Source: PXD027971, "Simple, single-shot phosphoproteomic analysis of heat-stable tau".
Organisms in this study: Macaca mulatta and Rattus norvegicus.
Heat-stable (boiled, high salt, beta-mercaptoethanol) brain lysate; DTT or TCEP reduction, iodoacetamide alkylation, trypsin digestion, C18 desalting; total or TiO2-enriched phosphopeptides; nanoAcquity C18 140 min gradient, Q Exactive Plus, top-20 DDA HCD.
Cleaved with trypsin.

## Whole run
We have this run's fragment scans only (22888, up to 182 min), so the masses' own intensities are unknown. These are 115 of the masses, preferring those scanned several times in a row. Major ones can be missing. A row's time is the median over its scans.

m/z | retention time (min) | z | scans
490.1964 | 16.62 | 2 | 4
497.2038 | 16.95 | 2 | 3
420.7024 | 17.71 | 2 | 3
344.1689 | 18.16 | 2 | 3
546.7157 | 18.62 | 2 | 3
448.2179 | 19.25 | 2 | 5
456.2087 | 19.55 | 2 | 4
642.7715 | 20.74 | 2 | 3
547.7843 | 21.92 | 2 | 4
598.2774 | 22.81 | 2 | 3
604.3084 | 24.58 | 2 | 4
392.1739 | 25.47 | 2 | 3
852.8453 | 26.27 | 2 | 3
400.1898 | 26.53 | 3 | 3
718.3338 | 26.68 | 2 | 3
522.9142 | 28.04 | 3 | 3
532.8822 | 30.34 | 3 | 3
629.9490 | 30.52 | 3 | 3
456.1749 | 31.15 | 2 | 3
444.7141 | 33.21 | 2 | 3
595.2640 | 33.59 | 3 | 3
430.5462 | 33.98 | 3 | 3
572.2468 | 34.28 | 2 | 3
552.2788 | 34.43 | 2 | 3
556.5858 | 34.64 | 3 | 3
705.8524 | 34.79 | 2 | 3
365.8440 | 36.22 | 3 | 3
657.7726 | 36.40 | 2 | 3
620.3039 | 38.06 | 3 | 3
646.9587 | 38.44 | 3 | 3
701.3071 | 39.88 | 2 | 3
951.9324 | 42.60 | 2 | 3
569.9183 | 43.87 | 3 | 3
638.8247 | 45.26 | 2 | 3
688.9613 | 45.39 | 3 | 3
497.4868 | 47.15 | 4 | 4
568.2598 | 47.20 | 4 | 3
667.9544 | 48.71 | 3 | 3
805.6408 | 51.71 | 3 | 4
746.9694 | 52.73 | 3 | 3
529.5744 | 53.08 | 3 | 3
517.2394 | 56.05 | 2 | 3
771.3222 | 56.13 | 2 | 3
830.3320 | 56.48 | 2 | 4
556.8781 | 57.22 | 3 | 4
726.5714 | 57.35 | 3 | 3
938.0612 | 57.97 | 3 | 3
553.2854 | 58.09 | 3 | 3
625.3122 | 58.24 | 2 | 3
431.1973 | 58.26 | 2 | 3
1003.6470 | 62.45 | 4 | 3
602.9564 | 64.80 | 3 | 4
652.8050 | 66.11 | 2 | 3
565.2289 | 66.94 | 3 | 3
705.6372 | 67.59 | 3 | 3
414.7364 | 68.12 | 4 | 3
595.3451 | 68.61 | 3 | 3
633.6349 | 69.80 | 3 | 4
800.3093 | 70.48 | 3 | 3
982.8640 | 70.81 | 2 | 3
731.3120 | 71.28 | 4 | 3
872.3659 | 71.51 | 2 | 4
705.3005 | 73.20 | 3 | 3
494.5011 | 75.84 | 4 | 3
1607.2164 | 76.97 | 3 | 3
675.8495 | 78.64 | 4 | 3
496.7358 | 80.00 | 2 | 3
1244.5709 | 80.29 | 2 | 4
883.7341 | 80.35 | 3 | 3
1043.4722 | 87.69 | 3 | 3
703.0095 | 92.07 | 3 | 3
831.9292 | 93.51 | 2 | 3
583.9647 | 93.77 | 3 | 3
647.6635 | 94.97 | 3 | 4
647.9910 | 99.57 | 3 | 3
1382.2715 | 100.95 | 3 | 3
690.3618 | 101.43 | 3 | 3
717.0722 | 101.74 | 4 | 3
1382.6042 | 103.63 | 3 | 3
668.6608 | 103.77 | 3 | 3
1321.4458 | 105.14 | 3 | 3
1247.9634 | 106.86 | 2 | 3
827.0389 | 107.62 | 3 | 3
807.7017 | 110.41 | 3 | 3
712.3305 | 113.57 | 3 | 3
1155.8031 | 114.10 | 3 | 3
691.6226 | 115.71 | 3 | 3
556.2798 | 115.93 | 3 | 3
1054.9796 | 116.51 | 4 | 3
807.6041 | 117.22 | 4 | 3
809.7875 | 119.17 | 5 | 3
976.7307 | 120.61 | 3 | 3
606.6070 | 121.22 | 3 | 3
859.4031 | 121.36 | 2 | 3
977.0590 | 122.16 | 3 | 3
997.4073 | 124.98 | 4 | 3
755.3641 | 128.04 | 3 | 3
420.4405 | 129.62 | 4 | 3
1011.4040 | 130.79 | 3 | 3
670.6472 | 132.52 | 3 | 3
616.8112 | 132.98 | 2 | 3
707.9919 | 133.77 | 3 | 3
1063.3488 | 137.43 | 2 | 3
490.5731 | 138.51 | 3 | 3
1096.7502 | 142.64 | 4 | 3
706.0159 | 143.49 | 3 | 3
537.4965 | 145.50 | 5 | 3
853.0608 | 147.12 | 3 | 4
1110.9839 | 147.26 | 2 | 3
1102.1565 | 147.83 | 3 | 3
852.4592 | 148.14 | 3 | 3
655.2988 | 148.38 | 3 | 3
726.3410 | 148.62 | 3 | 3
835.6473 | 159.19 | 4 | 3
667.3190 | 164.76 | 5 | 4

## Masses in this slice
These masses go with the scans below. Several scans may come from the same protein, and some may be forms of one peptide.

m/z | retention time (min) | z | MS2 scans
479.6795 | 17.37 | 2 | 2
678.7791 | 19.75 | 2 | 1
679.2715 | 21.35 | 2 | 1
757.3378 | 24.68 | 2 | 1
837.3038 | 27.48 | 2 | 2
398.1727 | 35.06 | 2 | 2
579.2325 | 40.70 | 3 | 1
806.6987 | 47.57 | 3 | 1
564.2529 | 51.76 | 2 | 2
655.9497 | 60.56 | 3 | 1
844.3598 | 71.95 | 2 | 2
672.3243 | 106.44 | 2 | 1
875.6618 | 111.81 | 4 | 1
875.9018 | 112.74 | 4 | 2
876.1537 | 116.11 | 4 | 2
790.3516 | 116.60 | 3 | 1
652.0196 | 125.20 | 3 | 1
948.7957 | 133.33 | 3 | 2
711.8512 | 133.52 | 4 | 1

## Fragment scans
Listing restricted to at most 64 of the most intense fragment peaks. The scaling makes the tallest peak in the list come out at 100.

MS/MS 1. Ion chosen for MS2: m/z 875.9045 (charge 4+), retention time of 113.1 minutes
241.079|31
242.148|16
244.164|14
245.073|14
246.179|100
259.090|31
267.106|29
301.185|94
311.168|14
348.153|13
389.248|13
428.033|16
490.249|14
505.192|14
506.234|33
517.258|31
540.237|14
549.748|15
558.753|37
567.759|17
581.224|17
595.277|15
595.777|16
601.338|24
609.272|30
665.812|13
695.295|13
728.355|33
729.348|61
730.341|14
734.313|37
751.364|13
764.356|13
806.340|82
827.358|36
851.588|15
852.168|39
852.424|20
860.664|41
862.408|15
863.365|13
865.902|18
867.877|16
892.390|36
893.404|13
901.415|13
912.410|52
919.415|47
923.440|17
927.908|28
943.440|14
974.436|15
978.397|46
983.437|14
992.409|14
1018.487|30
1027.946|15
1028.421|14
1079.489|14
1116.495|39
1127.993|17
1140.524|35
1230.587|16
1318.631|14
Leading candidate: EHAADGPQLQSLAQAEAS[Phospho]ASGNLTKESPDTN[Deamidated]GPK
Est. probability: 0.90
Source protein: A-kinase anchor protein 12 (Akap12, Q5QD51, Rattus norvegicus)
Marked peaks:
mz,ion
244.164,y2
267.106,b2
301.185,y3
517.258,y5
558.753,b11-H2O^2+
567.759,b11^2+
581.224,b6
729.348,y7
764.356,y15-H2O^2+
806.340,b8
892.390,y17^2+
901.415,b9-H2O
919.415,b9
927.908,y18^2+
943.440,y19-H3PO4^2+
983.437,y19-H2O^2+
992.409,y19^2+
1027.946,y20^2+
1116.495,b11-H2O
1230.587,b12-NH3
1318.631,b13

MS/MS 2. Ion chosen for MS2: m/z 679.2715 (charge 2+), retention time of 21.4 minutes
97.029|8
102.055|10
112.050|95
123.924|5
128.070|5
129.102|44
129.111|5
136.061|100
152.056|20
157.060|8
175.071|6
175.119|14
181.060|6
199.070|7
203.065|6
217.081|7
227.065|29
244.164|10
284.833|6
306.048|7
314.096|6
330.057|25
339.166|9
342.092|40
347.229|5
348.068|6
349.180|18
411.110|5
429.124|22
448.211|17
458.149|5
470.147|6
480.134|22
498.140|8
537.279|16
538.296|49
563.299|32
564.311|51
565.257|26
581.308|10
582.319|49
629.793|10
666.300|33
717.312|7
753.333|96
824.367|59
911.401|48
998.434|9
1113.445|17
Leading candidate: EDDSSASTSQ[Deamidated]SSR
Est. probability: 0.98
Source protein: Eukaryotic translation initiation factor 4B (EIF4B, I0FPS4, Macaca mulatta)
Marked peaks:
mz,ion
102.055,a1
175.119,y1
217.081,a2
227.065,b2-H2O
342.092,b3-H2O
349.180,y3
429.124,b4-H2O
565.257,y5
666.300,y6
753.333,y7
824.367,y8
911.401,y9
998.434,y10
1113.445,y11

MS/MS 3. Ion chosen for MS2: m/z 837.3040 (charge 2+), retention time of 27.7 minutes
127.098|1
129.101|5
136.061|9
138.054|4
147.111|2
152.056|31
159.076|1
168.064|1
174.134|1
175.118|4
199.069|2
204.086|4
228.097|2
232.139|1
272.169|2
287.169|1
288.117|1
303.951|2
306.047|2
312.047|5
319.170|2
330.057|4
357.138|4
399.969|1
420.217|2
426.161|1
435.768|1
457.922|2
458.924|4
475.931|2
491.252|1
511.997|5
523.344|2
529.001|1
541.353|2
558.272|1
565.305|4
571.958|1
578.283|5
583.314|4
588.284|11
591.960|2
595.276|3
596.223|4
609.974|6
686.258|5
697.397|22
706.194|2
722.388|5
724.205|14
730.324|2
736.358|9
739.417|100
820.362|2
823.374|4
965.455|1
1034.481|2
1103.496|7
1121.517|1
Leading candidate: TGS[Phospho]ESS[Phospho]QTGTSATSGR
Est. probability: 0.55
Alternatives: TGS[Phospho]ES[Phospho]SQTGTSATSGR (0.20); something else (0.25)
Too few site-determining ions to place the modification firmly.
Source protein: Eukaryotic translation initiation factor 4B (EIF4B, I0FPS4, Macaca mulatta), if the peptide is right
Marked peaks for the first candidate:
mz,ion
159.076,b2
175.118,y1
228.097,b3-H3PO4
232.139,y2
319.170,y3
357.138,b4-H3PO4
420.217,y4
491.252,y5
578.283,y6
736.358,y8
820.362,y9-NH3
965.455,y10
1034.481,y11-H3PO4
1121.517,y12-H3PO4

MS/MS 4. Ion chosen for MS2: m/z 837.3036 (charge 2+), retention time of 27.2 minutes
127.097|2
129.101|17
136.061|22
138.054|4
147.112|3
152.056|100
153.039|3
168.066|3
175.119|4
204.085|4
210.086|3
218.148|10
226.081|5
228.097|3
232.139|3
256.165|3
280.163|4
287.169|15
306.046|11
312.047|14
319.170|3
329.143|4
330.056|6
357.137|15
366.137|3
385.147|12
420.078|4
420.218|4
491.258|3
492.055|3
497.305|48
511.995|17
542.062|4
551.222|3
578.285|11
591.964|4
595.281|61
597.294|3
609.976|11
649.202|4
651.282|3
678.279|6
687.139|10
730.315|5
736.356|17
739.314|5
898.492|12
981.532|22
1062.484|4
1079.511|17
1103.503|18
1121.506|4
Leading candidate: TGS[Phospho]ESS[Phospho]QTGTSATSGR
Est. probability: 0.25
Alternatives: TGS[Phospho]ESSQT[Phospho]GTSATSGR (0.15); T[Phospho]GSESS[Phospho]QTGTSATSGR (0.15); T[Phospho]GSESSQT[Phospho]GTSATSGR (0.10); something else (0.35)
Too few site-determining ions to place the modification firmly.
Source protein: Eukaryotic translation initiation factor 4B (EIF4B, I0FPS4, Macaca mulatta), if the peptide is right
Marked peaks for the first candidate:
mz,ion
175.119,y1
228.097,b3-H3PO4
232.139,y2
319.170,y3
357.137,b4-H3PO4
420.218,y4
491.258,y5
578.285,y6
736.356,y8
1121.506,y12-H3PO4

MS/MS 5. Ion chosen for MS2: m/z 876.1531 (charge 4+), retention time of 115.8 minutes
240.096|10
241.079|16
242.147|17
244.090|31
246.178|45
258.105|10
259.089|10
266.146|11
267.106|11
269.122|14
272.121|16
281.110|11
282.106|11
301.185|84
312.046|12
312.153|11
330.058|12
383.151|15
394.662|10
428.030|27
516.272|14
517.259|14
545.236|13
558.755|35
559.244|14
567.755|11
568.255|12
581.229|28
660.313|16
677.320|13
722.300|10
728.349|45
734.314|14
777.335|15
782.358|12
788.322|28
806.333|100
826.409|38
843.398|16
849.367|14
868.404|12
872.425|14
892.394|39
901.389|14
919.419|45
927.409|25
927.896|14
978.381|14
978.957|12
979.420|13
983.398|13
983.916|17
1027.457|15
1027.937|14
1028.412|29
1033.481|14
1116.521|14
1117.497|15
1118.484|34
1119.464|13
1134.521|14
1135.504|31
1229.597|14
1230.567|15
Leading candidate: EHAADGPQLQSLAQAEAS[Phospho]ASGN[Deamidated]LTKESPDTNGPK selected as M+1
Est. probability: 0.50
Alternatives: EHAADGPQLQSLAQAEASASGNLTKES[Phospho]PDTNGPK selected as M+2 (0.35); something else (0.15)
Source protein: A-kinase anchor protein 12 (Akap12, Q5QD51, Rattus norvegicus)
Marked peaks for the first candidate:
mz,ion
242.147,int. QL
244.090,int. ADG
258.105,int. AAD
267.106,b2
269.122,int. NGP
272.121,int. AEA
282.106,b6-H2O^2+
301.185,y3
394.662,b8-H2O^2+
516.272,y5
558.755,b11-H2O^2+
559.244,b11-NH3^2+
567.755,b11^2+
568.255,b11^2+ isotope
581.229,b6
728.349,y7
788.322,b8-H2O
806.333,b8
843.398,y17-H3PO4^2+
892.394,y17^2+
919.419,b9
927.409,y9-NH3
927.896,y18^2+
978.957,y20-H3PO4^2+
983.916,y19-NH3^2+
1027.937,y20^2+
1118.484,y22-H2O^2+
1134.521,b11
1230.567,b12-NH3

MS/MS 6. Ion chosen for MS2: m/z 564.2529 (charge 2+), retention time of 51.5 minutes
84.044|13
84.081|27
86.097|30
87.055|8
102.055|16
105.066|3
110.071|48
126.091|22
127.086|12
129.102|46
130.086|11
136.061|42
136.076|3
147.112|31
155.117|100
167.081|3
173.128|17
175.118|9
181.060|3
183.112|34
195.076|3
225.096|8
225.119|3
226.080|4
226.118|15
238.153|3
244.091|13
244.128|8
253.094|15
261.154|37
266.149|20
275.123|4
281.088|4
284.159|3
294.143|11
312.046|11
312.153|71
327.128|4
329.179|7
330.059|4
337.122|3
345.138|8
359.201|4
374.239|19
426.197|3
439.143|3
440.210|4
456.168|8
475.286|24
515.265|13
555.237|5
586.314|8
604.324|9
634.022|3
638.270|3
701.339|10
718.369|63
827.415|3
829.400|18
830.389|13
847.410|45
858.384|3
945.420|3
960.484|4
Leading candidate: S[Phospho]LENETLNK
Est. probability: 0.99
Source protein: Eukaryotic translation initiation factor 4B (EIF4B, I0FPS4, Macaca mulatta)
Marked peaks:
mz,ion
84.044,Imm-E-H2O
84.081,Imm-K-NH3
86.097,Imm-L/I
87.055,Imm-N
102.055,Imm-E
129.102,y1-H2O
130.086,y1-NH3
147.112,y1
183.112,b2-H3PO4
226.080,int. EN-H2O
244.091,int. EN
244.128,y2-NH3
253.094,a2
261.154,y2
281.088,b2
312.153,b3-H3PO4
327.128,int. NET-H2O
329.179,int. TLN
345.138,int. NET
374.239,y3
426.197,b4-H3PO4
475.286,y4
515.265,precursor-H3PO4^2+
586.314,y5-H2O
604.324,y5
701.339,y6-NH3
718.369,y6
829.400,y7-H2O
830.389,y7-NH3
847.410,y7

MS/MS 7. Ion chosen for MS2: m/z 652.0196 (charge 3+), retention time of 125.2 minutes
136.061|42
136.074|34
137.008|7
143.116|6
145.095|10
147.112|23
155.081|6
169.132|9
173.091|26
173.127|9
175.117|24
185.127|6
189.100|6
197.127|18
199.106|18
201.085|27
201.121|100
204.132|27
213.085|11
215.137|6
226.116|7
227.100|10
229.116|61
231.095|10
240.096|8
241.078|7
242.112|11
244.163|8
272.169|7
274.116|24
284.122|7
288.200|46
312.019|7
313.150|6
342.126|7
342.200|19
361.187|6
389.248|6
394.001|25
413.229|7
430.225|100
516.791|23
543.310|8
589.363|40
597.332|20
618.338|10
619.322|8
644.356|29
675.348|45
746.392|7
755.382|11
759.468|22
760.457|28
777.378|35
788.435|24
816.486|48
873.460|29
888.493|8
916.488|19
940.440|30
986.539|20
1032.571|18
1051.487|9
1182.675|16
Leading candidate: DIIAEETPVLTQTLPEGK
Est. probability: 0.99
Source protein: A-kinase anchor protein 12 (Akap12, Q5QD51, Rattus norvegicus)
Marked peaks:
mz,ion
147.112,y1
201.121,a2
204.132,y2
229.116,b2
284.122,int. PEG
342.200,b3
430.225,y4
543.310,y5
644.356,y6
755.382,y7-NH3
873.460,y8
986.539,y9

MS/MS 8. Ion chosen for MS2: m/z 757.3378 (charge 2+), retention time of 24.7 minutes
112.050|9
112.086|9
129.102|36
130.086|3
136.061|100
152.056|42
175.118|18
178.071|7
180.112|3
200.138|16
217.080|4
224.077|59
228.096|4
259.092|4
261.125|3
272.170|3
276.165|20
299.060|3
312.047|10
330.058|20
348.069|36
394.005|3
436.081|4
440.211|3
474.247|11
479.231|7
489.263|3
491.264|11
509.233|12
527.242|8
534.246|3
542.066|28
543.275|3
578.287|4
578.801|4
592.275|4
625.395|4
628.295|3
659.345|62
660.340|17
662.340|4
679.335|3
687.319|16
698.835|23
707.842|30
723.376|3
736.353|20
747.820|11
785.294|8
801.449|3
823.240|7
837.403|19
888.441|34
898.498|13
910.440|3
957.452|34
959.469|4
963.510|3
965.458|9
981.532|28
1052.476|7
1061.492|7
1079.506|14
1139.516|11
Leading candidate: TGSESSQTGTSATSGR
Est. probability: 0.90
Source protein: Eukaryotic translation initiation factor 4B (EIF4B, I0FPS4, Macaca mulatta)
Marked peaks:
mz,ion
112.086,Imm-R-NH3
175.118,y1
228.096,b3-H2O
491.264,y5
578.287,y6
679.335,y7
736.353,y8
837.403,y9
965.458,y10
1052.476,y11
1139.516,y12

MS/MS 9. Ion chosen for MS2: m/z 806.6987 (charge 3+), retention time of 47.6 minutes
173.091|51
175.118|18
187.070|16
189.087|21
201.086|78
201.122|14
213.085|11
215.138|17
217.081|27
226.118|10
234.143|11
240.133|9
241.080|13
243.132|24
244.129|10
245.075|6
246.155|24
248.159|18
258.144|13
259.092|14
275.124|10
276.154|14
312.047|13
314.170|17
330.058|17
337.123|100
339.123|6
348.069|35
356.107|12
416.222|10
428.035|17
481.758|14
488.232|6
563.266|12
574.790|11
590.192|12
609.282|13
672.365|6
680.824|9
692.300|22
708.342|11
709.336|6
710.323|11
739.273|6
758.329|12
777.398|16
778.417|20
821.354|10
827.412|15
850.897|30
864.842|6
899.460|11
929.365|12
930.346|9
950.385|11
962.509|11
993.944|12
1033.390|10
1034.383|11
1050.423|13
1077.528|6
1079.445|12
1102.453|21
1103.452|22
Leading candidate: SEEEDKPDAGPDADGKESTAIEK
Est. probability: 0.90
Source protein: A-kinase anchor protein 12 (Akap12, Q5QD51, Rattus norvegicus)
Marked peaks:
mz,ion
189.087,a2
217.081,b2
258.144,y2-H2O
276.154,y2
481.758,y9^2+
574.790,y11^2+
590.192,b5
680.824,y13^2+
709.336,y14^2+
777.398,y7
821.354,b16^2+
850.897,y17^2+
962.509,y9
1077.528,y10

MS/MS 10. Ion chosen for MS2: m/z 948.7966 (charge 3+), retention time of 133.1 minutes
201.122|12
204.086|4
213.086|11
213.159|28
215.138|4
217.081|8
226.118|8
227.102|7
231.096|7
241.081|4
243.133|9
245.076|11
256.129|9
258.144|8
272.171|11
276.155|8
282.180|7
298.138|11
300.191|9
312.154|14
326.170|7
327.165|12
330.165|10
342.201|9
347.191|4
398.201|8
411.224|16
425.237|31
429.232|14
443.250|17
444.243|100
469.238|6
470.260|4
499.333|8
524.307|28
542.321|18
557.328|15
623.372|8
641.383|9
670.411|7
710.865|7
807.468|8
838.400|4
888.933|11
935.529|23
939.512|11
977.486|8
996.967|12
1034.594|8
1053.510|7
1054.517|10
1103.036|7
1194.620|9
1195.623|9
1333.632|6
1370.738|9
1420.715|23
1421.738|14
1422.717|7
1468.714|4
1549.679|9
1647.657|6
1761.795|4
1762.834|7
Leading candidate: VIETVVISETGES[Phospho]PEC[Carbamidomethyl]VGAHLLPAEK
Est. probability: 0.95
Source protein: A-kinase anchor protein 12 (Akap12, Q5QD51, Rattus norvegicus)
Marked peaks:
mz,ion
201.122,int. TV
213.086,int. ET-H2O
213.159,b2
215.138,int. IE-CO
217.081,int. SE
227.102,int. PE
231.096,int. ET
243.133,int. IE
258.144,y2-H2O
276.155,y2
282.180,int. LPA
298.138,int. PAE
300.191,int. TVV
330.165,y3-NH3
342.201,b3
347.191,y3
411.224,int. LPAE
425.237,b4-H2O
429.232,int. ETVV
443.250,b4
444.243,y4
524.307,b5-H2O
542.321,b5
557.328,y5
623.372,b6-H2O
641.383,b6
670.411,y6
710.865,y13^2+
807.468,y7
838.400,y16-H3PO4^2+
888.933,y17-H3PO4^2+
935.529,y9
996.967,y19-H3PO4^2+
1034.594,y10
1053.510,y20-H3PO4^2+
1103.036,y21-H3PO4^2+
1194.620,y11
1195.623,y11 isotope
1420.715,y13

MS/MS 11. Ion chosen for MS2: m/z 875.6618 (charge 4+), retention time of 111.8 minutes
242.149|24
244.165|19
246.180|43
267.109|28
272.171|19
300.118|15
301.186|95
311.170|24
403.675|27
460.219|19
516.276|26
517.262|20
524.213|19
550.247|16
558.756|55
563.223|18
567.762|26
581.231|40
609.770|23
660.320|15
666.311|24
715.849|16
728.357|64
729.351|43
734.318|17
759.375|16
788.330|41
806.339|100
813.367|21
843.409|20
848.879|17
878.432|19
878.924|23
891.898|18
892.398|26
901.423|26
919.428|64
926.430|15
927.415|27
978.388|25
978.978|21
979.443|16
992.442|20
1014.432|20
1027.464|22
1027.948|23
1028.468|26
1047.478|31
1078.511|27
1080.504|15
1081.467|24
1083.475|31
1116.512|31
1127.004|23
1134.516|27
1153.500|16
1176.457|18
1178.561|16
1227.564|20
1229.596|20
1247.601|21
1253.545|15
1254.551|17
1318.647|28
Against scan 1, this peptide measures about 0.97 Da lighter. The peaks in common include scan 1's b2, b6, b8, b9, b11^2+, b13, y2 and y3. Moved by the same mass, divided by the ion's charge: that scan's y5 to 516.276, y17^2+ to 891.898, y18^2+ to 927.415, y20^2+ to 1027.464.
Leading candidate: EHAADGPQLQSLAQAEASASGNLTKES[Phospho]PDTNGPK
Est. probability: 0.90
Source protein: A-kinase anchor protein 12 (Akap12, Q5QD51, Rattus norvegicus)
Marked peaks:
mz,ion
242.149,int. QL
244.165,y2
267.109,b2
301.186,y3
403.675,b8^2+
460.219,b9^2+
516.276,y5
524.213,b5
558.756,b11-H2O^2+
563.223,b6-H2O
567.762,b11^2+
581.231,b6
728.357,y7
759.375,b15^2+
788.330,b8-H2O
806.339,b8
878.432,y18-H3PO4^2+
891.898,y17^2+
892.398,y17^2+ isotope
901.423,b9-H2O
919.428,b9
926.430,y9-H3PO4
927.415,y18^2+
1027.464,y20^2+
1047.478,b10
1078.511,y32^3+
1116.512,b11-H2O
1127.004,y22^2+
1134.516,b11
1229.596,b12-H2O
1247.601,b12
1253.545,y11
1254.551,y11 isotope
1318.647,b13

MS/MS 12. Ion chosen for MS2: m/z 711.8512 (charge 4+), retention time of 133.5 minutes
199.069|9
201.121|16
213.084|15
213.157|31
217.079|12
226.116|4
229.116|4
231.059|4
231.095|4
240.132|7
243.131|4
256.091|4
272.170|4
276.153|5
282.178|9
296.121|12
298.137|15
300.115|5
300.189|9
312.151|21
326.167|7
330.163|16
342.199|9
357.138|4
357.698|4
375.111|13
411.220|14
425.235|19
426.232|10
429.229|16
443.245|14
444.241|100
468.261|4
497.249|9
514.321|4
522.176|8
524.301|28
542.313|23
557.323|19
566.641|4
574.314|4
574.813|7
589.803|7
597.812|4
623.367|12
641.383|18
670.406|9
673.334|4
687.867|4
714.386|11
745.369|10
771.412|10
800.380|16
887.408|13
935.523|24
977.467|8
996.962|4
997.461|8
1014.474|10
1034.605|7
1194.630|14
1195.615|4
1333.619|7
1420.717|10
The same neutral mass as scan 10, in a different charge state and at about the same time. Shared peaks include scan 10's b5, b6, y2, y4, y5, y6, y9 and y13.
Leading candidate: VIETVVISETGES[Phospho]PEC[Carbamidomethyl]VGAHLLPAEK
Est. probability: 0.98
Source protein: A-kinase anchor protein 12 (Akap12, Q5QD51, Rattus norvegicus)
Marked peaks:
mz,ion
199.069,int. SE-H2O
201.121,int. TV
213.084,int. ET-H2O
213.157,b2
217.079,int. SE
231.095,int. ET
243.131,int. IE
276.153,y2
282.178,int. LPA
298.137,int. PAE
300.189,int. TVV
330.163,y3-NH3
342.199,b3
411.220,int. LPAE
425.235,b4-H2O
426.232,y4-H2O
429.229,int. ETVV
443.245,b4
444.241,y4
468.261,y9^2+
514.321,a5
524.301,b5-H2O
542.313,b5
557.323,y5
597.812,y11^2+
623.367,b6-H2O
641.383,b6
670.406,y6
745.369,y14-H3PO4^2+
935.523,y9
996.962,y19-H3PO4^2+
997.461,y19-H3PO4^2+ isotope
1420.717,y13

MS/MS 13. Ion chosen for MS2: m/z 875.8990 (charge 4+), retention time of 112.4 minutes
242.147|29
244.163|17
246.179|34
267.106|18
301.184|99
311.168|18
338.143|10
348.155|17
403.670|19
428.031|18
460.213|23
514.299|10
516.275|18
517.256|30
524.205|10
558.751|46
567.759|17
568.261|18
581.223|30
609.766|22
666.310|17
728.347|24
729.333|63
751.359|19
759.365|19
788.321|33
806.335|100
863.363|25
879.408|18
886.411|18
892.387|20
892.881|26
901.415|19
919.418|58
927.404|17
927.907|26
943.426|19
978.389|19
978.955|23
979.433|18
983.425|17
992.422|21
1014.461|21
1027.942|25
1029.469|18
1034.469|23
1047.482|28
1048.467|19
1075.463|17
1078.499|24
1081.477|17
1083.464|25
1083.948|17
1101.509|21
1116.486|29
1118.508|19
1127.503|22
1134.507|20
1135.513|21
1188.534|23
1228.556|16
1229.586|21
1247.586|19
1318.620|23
The same precursor as scan 1. A modification may sit on another residue here, which would move the fragments between the two sites. Recurring here: scan 1's y2, y3, y5, y7, y17^2+, y18^2+, y19^2+ and y20^2+.
Leading candidate: EHAADGPQLQSLAQAEASAS[Phospho]GNLTKESPDTN[Deamidated]GPK
Est. probability: 0.90
Source protein: A-kinase anchor protein 12 (Akap12, Q5QD51, Rattus norvegicus)
Marked peaks:
mz,ion
242.147,int. QL
244.163,y2
267.106,b2
301.184,y3
338.143,b3
403.670,b8^2+
460.213,b9^2+
517.256,y5
524.205,b5
558.751,b11-H2O^2+
567.759,b11^2+
568.261,b11^2+ isotope
581.223,b6
729.333,y7
759.365,b15^2+
788.321,b8-H2O
806.335,b8
892.387,y17^2+
892.881,y17^2+ isotope
901.415,b9-H2O
919.418,b9
927.404,y9-H2O
927.907,y18^2+
943.426,y19-H3PO4^2+
978.955,y20-H3PO4^2+
983.425,y19-H2O^2+
992.422,y19^2+
1027.942,y20^2+
1029.469,b10-H2O
1047.482,b10
1078.499,y22-H3PO4^2+
1083.464,y21-NH3^2+
1116.486,b11-H2O
1134.507,b11
1135.513,b11 isotope
1229.586,b12-H2O
1247.586,b12
1318.620,b13

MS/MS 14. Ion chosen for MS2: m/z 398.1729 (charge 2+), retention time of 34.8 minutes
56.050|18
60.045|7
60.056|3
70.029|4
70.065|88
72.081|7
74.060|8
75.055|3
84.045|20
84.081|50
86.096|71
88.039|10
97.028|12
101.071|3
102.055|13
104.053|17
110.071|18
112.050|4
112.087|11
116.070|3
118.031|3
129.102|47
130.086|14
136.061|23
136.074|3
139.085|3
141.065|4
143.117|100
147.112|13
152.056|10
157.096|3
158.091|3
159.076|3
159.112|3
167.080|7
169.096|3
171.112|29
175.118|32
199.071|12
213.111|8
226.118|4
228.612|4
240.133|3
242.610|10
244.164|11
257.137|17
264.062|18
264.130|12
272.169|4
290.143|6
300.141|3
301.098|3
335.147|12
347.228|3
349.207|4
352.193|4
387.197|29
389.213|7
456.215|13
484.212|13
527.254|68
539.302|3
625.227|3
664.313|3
Leading candidate: GLAS[Phospho]PDR
Est. probability: 0.99
Source protein: A-kinase anchor protein 12 (Akap12, Q5QD51, Rattus norvegicus)
Marked peaks:
mz,ion
70.065,Imm-P
86.096,Imm-L/I
88.039,Imm-D
112.087,Imm-R-NH3
143.117,a2
158.091,y1-NH3
171.112,b2
175.118,y1
228.612,y4-H3PO4^2+
264.130,y5-H3PO4^2+
290.143,y2
387.197,y3
456.215,y4-H3PO4
527.254,y5-H3PO4
625.227,y5

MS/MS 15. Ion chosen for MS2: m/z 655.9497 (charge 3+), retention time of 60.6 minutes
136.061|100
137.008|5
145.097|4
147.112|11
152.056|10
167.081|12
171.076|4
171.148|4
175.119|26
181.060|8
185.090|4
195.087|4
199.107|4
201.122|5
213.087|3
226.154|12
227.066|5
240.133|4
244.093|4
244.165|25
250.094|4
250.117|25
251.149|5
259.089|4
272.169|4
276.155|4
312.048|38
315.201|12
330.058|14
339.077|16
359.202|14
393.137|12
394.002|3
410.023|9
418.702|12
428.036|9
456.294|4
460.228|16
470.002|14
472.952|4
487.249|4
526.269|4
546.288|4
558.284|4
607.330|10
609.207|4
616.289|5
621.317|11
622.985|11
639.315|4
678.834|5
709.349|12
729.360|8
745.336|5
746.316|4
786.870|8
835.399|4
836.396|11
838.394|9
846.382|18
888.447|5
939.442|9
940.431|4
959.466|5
Leading candidate: ESPDT[Phospho]N[Deamidated]GPKLTEEGDAPK
Est. probability: 0.75
Alternatives: ES[Phospho]PDTNGPKLTEEGDAPK selected as M+1 (0.15)
Source protein: A-kinase anchor protein 12 (Akap12, Q5QD51, Rattus norvegicus)
Marked peaks for the first candidate:
mz,ion
147.112,y1
226.154,y2-H2O
244.165,y2
315.201,y3
487.249,y5
616.289,y6
621.317,y12^2+
678.834,y13^2+
745.336,y7
846.382,y8
959.466,y9

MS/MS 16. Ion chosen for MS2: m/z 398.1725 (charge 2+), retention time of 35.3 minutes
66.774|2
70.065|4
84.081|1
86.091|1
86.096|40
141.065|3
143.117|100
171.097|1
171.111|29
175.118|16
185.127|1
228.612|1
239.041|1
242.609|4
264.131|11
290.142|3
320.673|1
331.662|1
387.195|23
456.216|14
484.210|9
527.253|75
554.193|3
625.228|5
Same precursor as scan 14. The peaks in common include that scan's b2, y1, y2, y3 and y5.
Leading candidate: GLAS[Phospho]PDR
Est. probability: 0.99
Source protein: A-kinase anchor protein 12 (Akap12, Q5QD51, Rattus norvegicus)
Marked peaks:
mz,ion
70.065,Imm-P
86.096,Imm-L/I
143.117,a2
171.111,b2
175.118,y1
185.127,int. LA
228.612,y4-H3PO4^2+
239.041,int. AS[Phospho]
264.131,y5-H3PO4^2+
290.142,y2
320.673,y6-H3PO4^2+
387.195,y3
456.216,y4-H3PO4
527.253,y5-H3PO4
554.193,y4
625.228,y5

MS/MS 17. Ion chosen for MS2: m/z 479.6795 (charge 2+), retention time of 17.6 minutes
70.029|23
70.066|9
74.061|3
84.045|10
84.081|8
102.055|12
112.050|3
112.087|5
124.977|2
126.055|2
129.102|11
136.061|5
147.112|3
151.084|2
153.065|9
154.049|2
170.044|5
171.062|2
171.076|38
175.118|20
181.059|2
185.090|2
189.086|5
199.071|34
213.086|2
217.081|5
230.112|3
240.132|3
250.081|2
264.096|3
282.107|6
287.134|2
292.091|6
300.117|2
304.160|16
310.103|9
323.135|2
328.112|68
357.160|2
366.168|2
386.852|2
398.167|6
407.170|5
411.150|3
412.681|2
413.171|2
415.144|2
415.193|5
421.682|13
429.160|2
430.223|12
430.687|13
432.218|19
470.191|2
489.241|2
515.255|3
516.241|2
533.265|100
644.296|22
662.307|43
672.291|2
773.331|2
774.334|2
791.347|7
Leading candidate: S[Phospho]EETQER
Est. probability: 0.99
Source protein: Eukaryotic translation initiation factor 4B (EIF4B, I0FPS4, Macaca mulatta)
Marked peaks:
mz,ion
74.061,Imm-T
84.045,Imm-E-H2O
102.055,Imm-E
112.087,Imm-R-NH3
175.118,y1
199.071,b2-H3PO4
230.112,int. TQ
287.134,y2-NH3
304.160,y2
328.112,b3-H3PO4
415.193,y3-NH3
429.160,b4-H3PO4
430.687,precursor-H3PO4^2+
432.218,y3
515.255,y4-H2O
516.241,y4-NH3
533.265,y4
644.296,y5-H2O
662.307,y5
791.347,y6

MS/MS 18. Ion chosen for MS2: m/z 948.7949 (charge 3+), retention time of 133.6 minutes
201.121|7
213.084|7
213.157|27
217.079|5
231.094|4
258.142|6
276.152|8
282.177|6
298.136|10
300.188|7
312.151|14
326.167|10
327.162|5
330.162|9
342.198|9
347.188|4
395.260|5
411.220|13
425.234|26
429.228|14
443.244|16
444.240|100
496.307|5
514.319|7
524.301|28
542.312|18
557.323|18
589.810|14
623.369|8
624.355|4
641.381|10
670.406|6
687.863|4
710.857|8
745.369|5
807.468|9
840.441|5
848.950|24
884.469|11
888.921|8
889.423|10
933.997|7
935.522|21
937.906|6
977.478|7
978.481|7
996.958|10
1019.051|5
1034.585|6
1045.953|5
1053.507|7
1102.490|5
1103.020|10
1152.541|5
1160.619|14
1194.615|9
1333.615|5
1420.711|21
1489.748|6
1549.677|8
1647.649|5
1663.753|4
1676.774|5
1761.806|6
Same precursor as scan 10. The peaks in common include that scan's y5, y6, y7, y9, y10, y11, y13 and y13^2+.
Leading candidate: VIETVVISETGES[Phospho]PEC[Carbamidomethyl]VGAHLLPAEK
Est. probability: 0.98
Source protein: A-kinase anchor protein 12 (Akap12, Q5QD51, Rattus norvegicus)
Marked peaks:
mz,ion
201.121,int. TV
213.084,int. ET-H2O
213.157,b2
217.079,int. SE
231.094,int. ET
258.142,y2-H2O
276.152,y2
282.177,int. LPA
298.136,int. PAE
300.188,int. TVV
330.162,y3-NH3
342.198,b3
347.188,y3
395.260,int. LLPA
411.220,int. LPAE
425.234,b4-H2O
429.228,int. ETVV
443.244,b4
444.240,y4
514.319,a5
524.301,b5-H2O
542.312,b5
557.323,y5
623.369,b6-H2O
641.381,b6
670.406,y6
710.857,y13^2+
745.369,y14-H3PO4^2+
807.468,y7
888.921,y17-H3PO4^2+
889.423,y17-H3PO4^2+ isotope
935.522,y9
937.906,y17^2+
996.958,y19-H3PO4^2+
1034.585,y10
1045.953,y19^2+
1053.507,y20-H3PO4^2+
1102.490,y20^2+
1194.615,y11
1420.711,y13

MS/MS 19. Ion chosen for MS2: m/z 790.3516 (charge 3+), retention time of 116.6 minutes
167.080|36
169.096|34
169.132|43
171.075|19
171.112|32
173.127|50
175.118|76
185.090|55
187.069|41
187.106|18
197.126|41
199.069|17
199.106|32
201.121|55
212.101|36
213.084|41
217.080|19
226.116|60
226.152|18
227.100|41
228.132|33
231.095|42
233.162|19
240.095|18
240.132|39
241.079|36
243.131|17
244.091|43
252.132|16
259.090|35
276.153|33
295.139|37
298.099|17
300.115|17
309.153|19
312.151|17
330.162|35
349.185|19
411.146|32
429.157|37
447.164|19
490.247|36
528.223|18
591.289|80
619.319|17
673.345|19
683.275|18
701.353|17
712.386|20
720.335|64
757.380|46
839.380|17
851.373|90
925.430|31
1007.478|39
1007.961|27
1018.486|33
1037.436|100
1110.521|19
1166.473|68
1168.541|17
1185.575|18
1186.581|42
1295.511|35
Leading candidate: ESTEVQSLSLEEGEMETDVEK
Est. probability: 0.90
Source protein: A-kinase anchor protein 12 (Akap12, Q5QD51, Rattus norvegicus)
Marked peaks:
mz,ion
199.069,b2-H2O
217.080,b2
276.153,y2
300.115,b3-H2O
312.151,int. TEV-H2O
330.162,int. TEV
429.157,b4-H2O
447.164,b4
490.247,y4
528.223,b5-H2O
591.289,y5
720.335,y6
839.380,y15-H2O^2+
851.373,y7
1037.436,y9
1166.473,y10
1295.511,y11

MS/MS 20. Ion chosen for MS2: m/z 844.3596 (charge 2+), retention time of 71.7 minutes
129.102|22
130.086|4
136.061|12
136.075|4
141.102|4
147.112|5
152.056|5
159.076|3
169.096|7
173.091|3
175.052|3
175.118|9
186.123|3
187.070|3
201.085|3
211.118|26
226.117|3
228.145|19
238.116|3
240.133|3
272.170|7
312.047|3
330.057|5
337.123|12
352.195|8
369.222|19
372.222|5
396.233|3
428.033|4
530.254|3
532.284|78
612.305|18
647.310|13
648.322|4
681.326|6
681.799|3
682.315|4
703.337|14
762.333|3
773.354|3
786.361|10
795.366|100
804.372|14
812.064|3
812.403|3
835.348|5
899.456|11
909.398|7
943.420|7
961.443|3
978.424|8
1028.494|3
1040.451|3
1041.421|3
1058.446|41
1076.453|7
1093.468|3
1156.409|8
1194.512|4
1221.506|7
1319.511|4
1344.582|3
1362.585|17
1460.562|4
Leading candidate: ARPATDS[Phospho]FDDYPPR
Est. probability: 0.99
Source protein: Eukaryotic translation initiation factor 4B (EIF4B, I0FPS4, Macaca mulatta)
Marked peaks:
mz,ion
136.075,Imm-Y
141.102,int. PA-CO
169.096,int. PA
173.091,int. AT
175.118,y1
211.118,b2-NH3
228.145,b2
272.170,y2
352.195,y3-NH3
369.222,y3
396.233,b4
532.284,y4
612.305,b6
647.310,y5
681.326,b7-H3PO4
681.799,y12-H3PO4^2+
762.333,y6
795.366,precursor-H3PO4^2+
835.348,precursor-H2O^2+
909.398,y7
943.420,b9-H3PO4
978.424,y8-H3PO4
1058.446,b10-H3PO4
1156.409,b10
1194.512,y10-H3PO4
1221.506,b11-H3PO4
1362.585,y12-H3PO4
1460.562,y12

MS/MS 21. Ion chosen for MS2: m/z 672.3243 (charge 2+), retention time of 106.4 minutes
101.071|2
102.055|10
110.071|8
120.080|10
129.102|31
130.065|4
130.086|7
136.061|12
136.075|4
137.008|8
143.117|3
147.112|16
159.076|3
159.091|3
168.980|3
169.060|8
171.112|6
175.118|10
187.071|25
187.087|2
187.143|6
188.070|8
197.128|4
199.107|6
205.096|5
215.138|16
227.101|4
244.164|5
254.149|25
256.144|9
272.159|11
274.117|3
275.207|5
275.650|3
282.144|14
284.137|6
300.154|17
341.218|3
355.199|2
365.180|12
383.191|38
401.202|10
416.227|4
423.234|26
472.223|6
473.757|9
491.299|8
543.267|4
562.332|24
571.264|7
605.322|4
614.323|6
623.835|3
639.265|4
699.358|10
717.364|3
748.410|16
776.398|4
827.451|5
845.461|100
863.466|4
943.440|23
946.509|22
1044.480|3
Leading candidate: EGITPWAS[Phospho]FKK
Est. probability: 0.99
Source protein: A-kinase anchor protein 12 (Akap12, Q5QD51, Rattus norvegicus)
Marked peaks:
mz,ion
102.055,a1
120.080,Imm-F
129.102,y1-H2O
130.086,y1-NH3
143.117,int. GI-CO
147.112,y1
159.076,a2
159.091,Imm-W
169.060,b2-H2O
171.112,int. GI
187.071,b2
187.143,int. IT-CO
197.128,int. IT-H2O
199.107,int. TP
215.138,int. IT
256.144,int. PW-CO
272.159,a3
275.207,y2
282.144,b3-H2O
284.137,int. PW
300.154,b3
383.191,b4-H2O
401.202,b4
423.234,y7-H3PO4^2+
472.223,y7^2+
473.757,y8-H3PO4^2+
491.299,y4-H3PO4
562.332,y5-H3PO4
571.264,y4-H2O
748.410,y6-H3PO4
845.461,y7-H3PO4
943.440,y7
946.509,y8-H3PO4
1044.480,y8

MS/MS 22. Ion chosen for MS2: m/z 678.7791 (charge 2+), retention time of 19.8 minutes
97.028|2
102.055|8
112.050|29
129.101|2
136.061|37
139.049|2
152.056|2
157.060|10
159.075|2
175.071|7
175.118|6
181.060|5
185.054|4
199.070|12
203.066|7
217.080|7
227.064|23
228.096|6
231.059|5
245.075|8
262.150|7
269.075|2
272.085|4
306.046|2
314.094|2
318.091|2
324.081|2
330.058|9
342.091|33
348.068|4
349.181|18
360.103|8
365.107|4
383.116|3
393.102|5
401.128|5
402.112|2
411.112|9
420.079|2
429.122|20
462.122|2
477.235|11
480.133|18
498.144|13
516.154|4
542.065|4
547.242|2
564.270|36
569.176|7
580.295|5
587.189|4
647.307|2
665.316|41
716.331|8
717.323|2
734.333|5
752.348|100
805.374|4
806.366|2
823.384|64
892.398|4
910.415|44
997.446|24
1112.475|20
Compared with scan 2, this peptide measures about 0.98 Da lighter. The peaks in common include scan 2's y1 and y3. Shifted by that mass: scan 2's y5 to 564.270, y6 to 665.316, y7 to 752.348, y8 to 823.384, y9 to 910.415.
Leading candidate: EDDSSASTSQSSR
Est. probability: 0.99
Source protein: Eukaryotic translation initiation factor 4B (EIF4B, I0FPS4, Macaca mulatta)
Marked peaks:
mz,ion
102.055,a1
157.060,int. SS-H2O
159.075,int. SA
175.071,int. SS
175.118,y1
185.054,int. DS-H2O
203.066,int. DS
217.080,a2
227.064,b2-H2O
231.059,int. DD
245.075,b2
262.150,y2
318.091,int. DDS
342.091,b3-H2O
349.181,y3
360.103,b3
429.122,b4-H2O
477.235,y4
516.154,b5-H2O
547.242,y5-NH3
564.270,y5
587.189,b6-H2O
647.307,y6-H2O
665.316,y6
734.333,y7-H2O
752.348,y7
805.374,y8-H2O
806.366,y8-NH3
823.384,y8
892.398,y9-H2O
910.415,y9
997.446,y10
1112.475,y11

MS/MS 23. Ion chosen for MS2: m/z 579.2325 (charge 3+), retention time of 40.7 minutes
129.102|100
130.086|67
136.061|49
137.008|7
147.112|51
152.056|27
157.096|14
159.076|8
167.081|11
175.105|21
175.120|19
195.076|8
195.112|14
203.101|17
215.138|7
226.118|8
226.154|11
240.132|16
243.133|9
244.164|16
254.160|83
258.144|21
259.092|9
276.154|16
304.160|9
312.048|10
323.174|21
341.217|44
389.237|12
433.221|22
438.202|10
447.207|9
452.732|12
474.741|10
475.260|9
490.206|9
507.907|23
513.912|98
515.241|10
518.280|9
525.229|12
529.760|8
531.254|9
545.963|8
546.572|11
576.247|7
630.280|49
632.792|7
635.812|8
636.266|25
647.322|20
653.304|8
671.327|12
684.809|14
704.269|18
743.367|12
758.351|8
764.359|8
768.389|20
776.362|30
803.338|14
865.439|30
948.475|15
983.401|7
Leading candidate: RPS[Phospho]ES[Phospho]DKEEELEK
Est. probability: 0.99
Source protein: A-kinase anchor protein 12 (Akap12, Q5QD51, Rattus norvegicus)
Marked peaks:
mz,ion
129.102,y1-H2O
130.086,y1-NH3
147.112,y1
254.160,b2
258.144,y2-H2O
276.154,y2
389.237,y3
452.732,y7^2+
518.280,y4
546.572,precursor-H3PO4^3+
647.322,y5
758.351,y6-H2O
776.362,y6

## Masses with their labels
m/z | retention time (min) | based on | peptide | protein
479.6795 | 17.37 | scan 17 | S[Phospho]EETQER | EIF4B
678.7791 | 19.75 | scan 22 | EDDSSASTSQSSR | EIF4B
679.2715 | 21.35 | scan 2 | EDDSSASTSQ[Deamidated]SSR | EIF4B
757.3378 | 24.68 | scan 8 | TGSESSQTGTSATSGR | EIF4B
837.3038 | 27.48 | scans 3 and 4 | TGS[Phospho]ESS[Phospho]QTGTSATSGR (uncertain) | EIF4B, if the peptide is right
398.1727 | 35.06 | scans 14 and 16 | GLAS[Phospho]PDR | Akap12
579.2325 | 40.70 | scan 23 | RPS[Phospho]ES[Phospho]DKEEELEK | Akap12
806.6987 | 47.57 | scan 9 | SEEEDKPDAGPDADGKESTAIEK | Akap12
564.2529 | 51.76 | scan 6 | S[Phospho]LENETLNK | EIF4B
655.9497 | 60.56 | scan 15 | ESPDT[Phospho]N[Deamidated]GPKLTEEGDAPK (modification uncertain) | Akap12
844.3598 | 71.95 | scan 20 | ARPATDS[Phospho]FDDYPPR | EIF4B
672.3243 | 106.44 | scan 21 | EGITPWAS[Phospho]FKK | Akap12
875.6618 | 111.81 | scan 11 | EHAADGPQLQSLAQAEASASGNLTKES[Phospho]PDTNGPK | Akap12
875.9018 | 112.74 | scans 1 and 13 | EHAADGPQLQSLAQAEAS[Phospho]ASGNLTKESPDTN[Deamidated]GPK | Akap12
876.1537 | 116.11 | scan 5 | EHAADGPQLQSLAQAEAS[Phospho]ASGN[Deamidated]LTKESPDTNGPK selected as M+1 (modification uncertain) | Akap12
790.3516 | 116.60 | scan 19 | ESTEVQSLSLEEGEMETDVEK | Akap12
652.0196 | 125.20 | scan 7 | DIIAEETPVLTQTLPEGK | Akap12
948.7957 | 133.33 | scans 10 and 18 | VIETVVISETGES[Phospho]PEC[Carbamidomethyl]VGAHLLPAEK | Akap12
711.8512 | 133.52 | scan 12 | VIETVVISETGES[Phospho]PEC[Carbamidomethyl]VGAHLLPAEK | Akap12

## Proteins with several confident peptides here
- Scans 1, 5, 7, 9, 10, 11, 12, 13, 14, 15, 16, 18, 19, 21 and 23: 9 peptides of A-kinase anchor protein 12 (Akap12, Q5QD51, Rattus norvegicus). These scans cover residues 592-602, 612-624, 920-937, 1281-1301, 1385-1410, 1466-1488, 1568-1574 and 1611-1653 of its 1687 residues.
- Scans 2, 6, 8, 17, 20 and 22: 5 peptides of Eukaryotic translation initiation factor 4B (EIF4B, I0FPS4, Macaca mulatta). These scans cover residues 201-214, 340-352, 405-411, 416-431 and 446-454 of its 612 residues. Scans 3 and 4 may belong here too.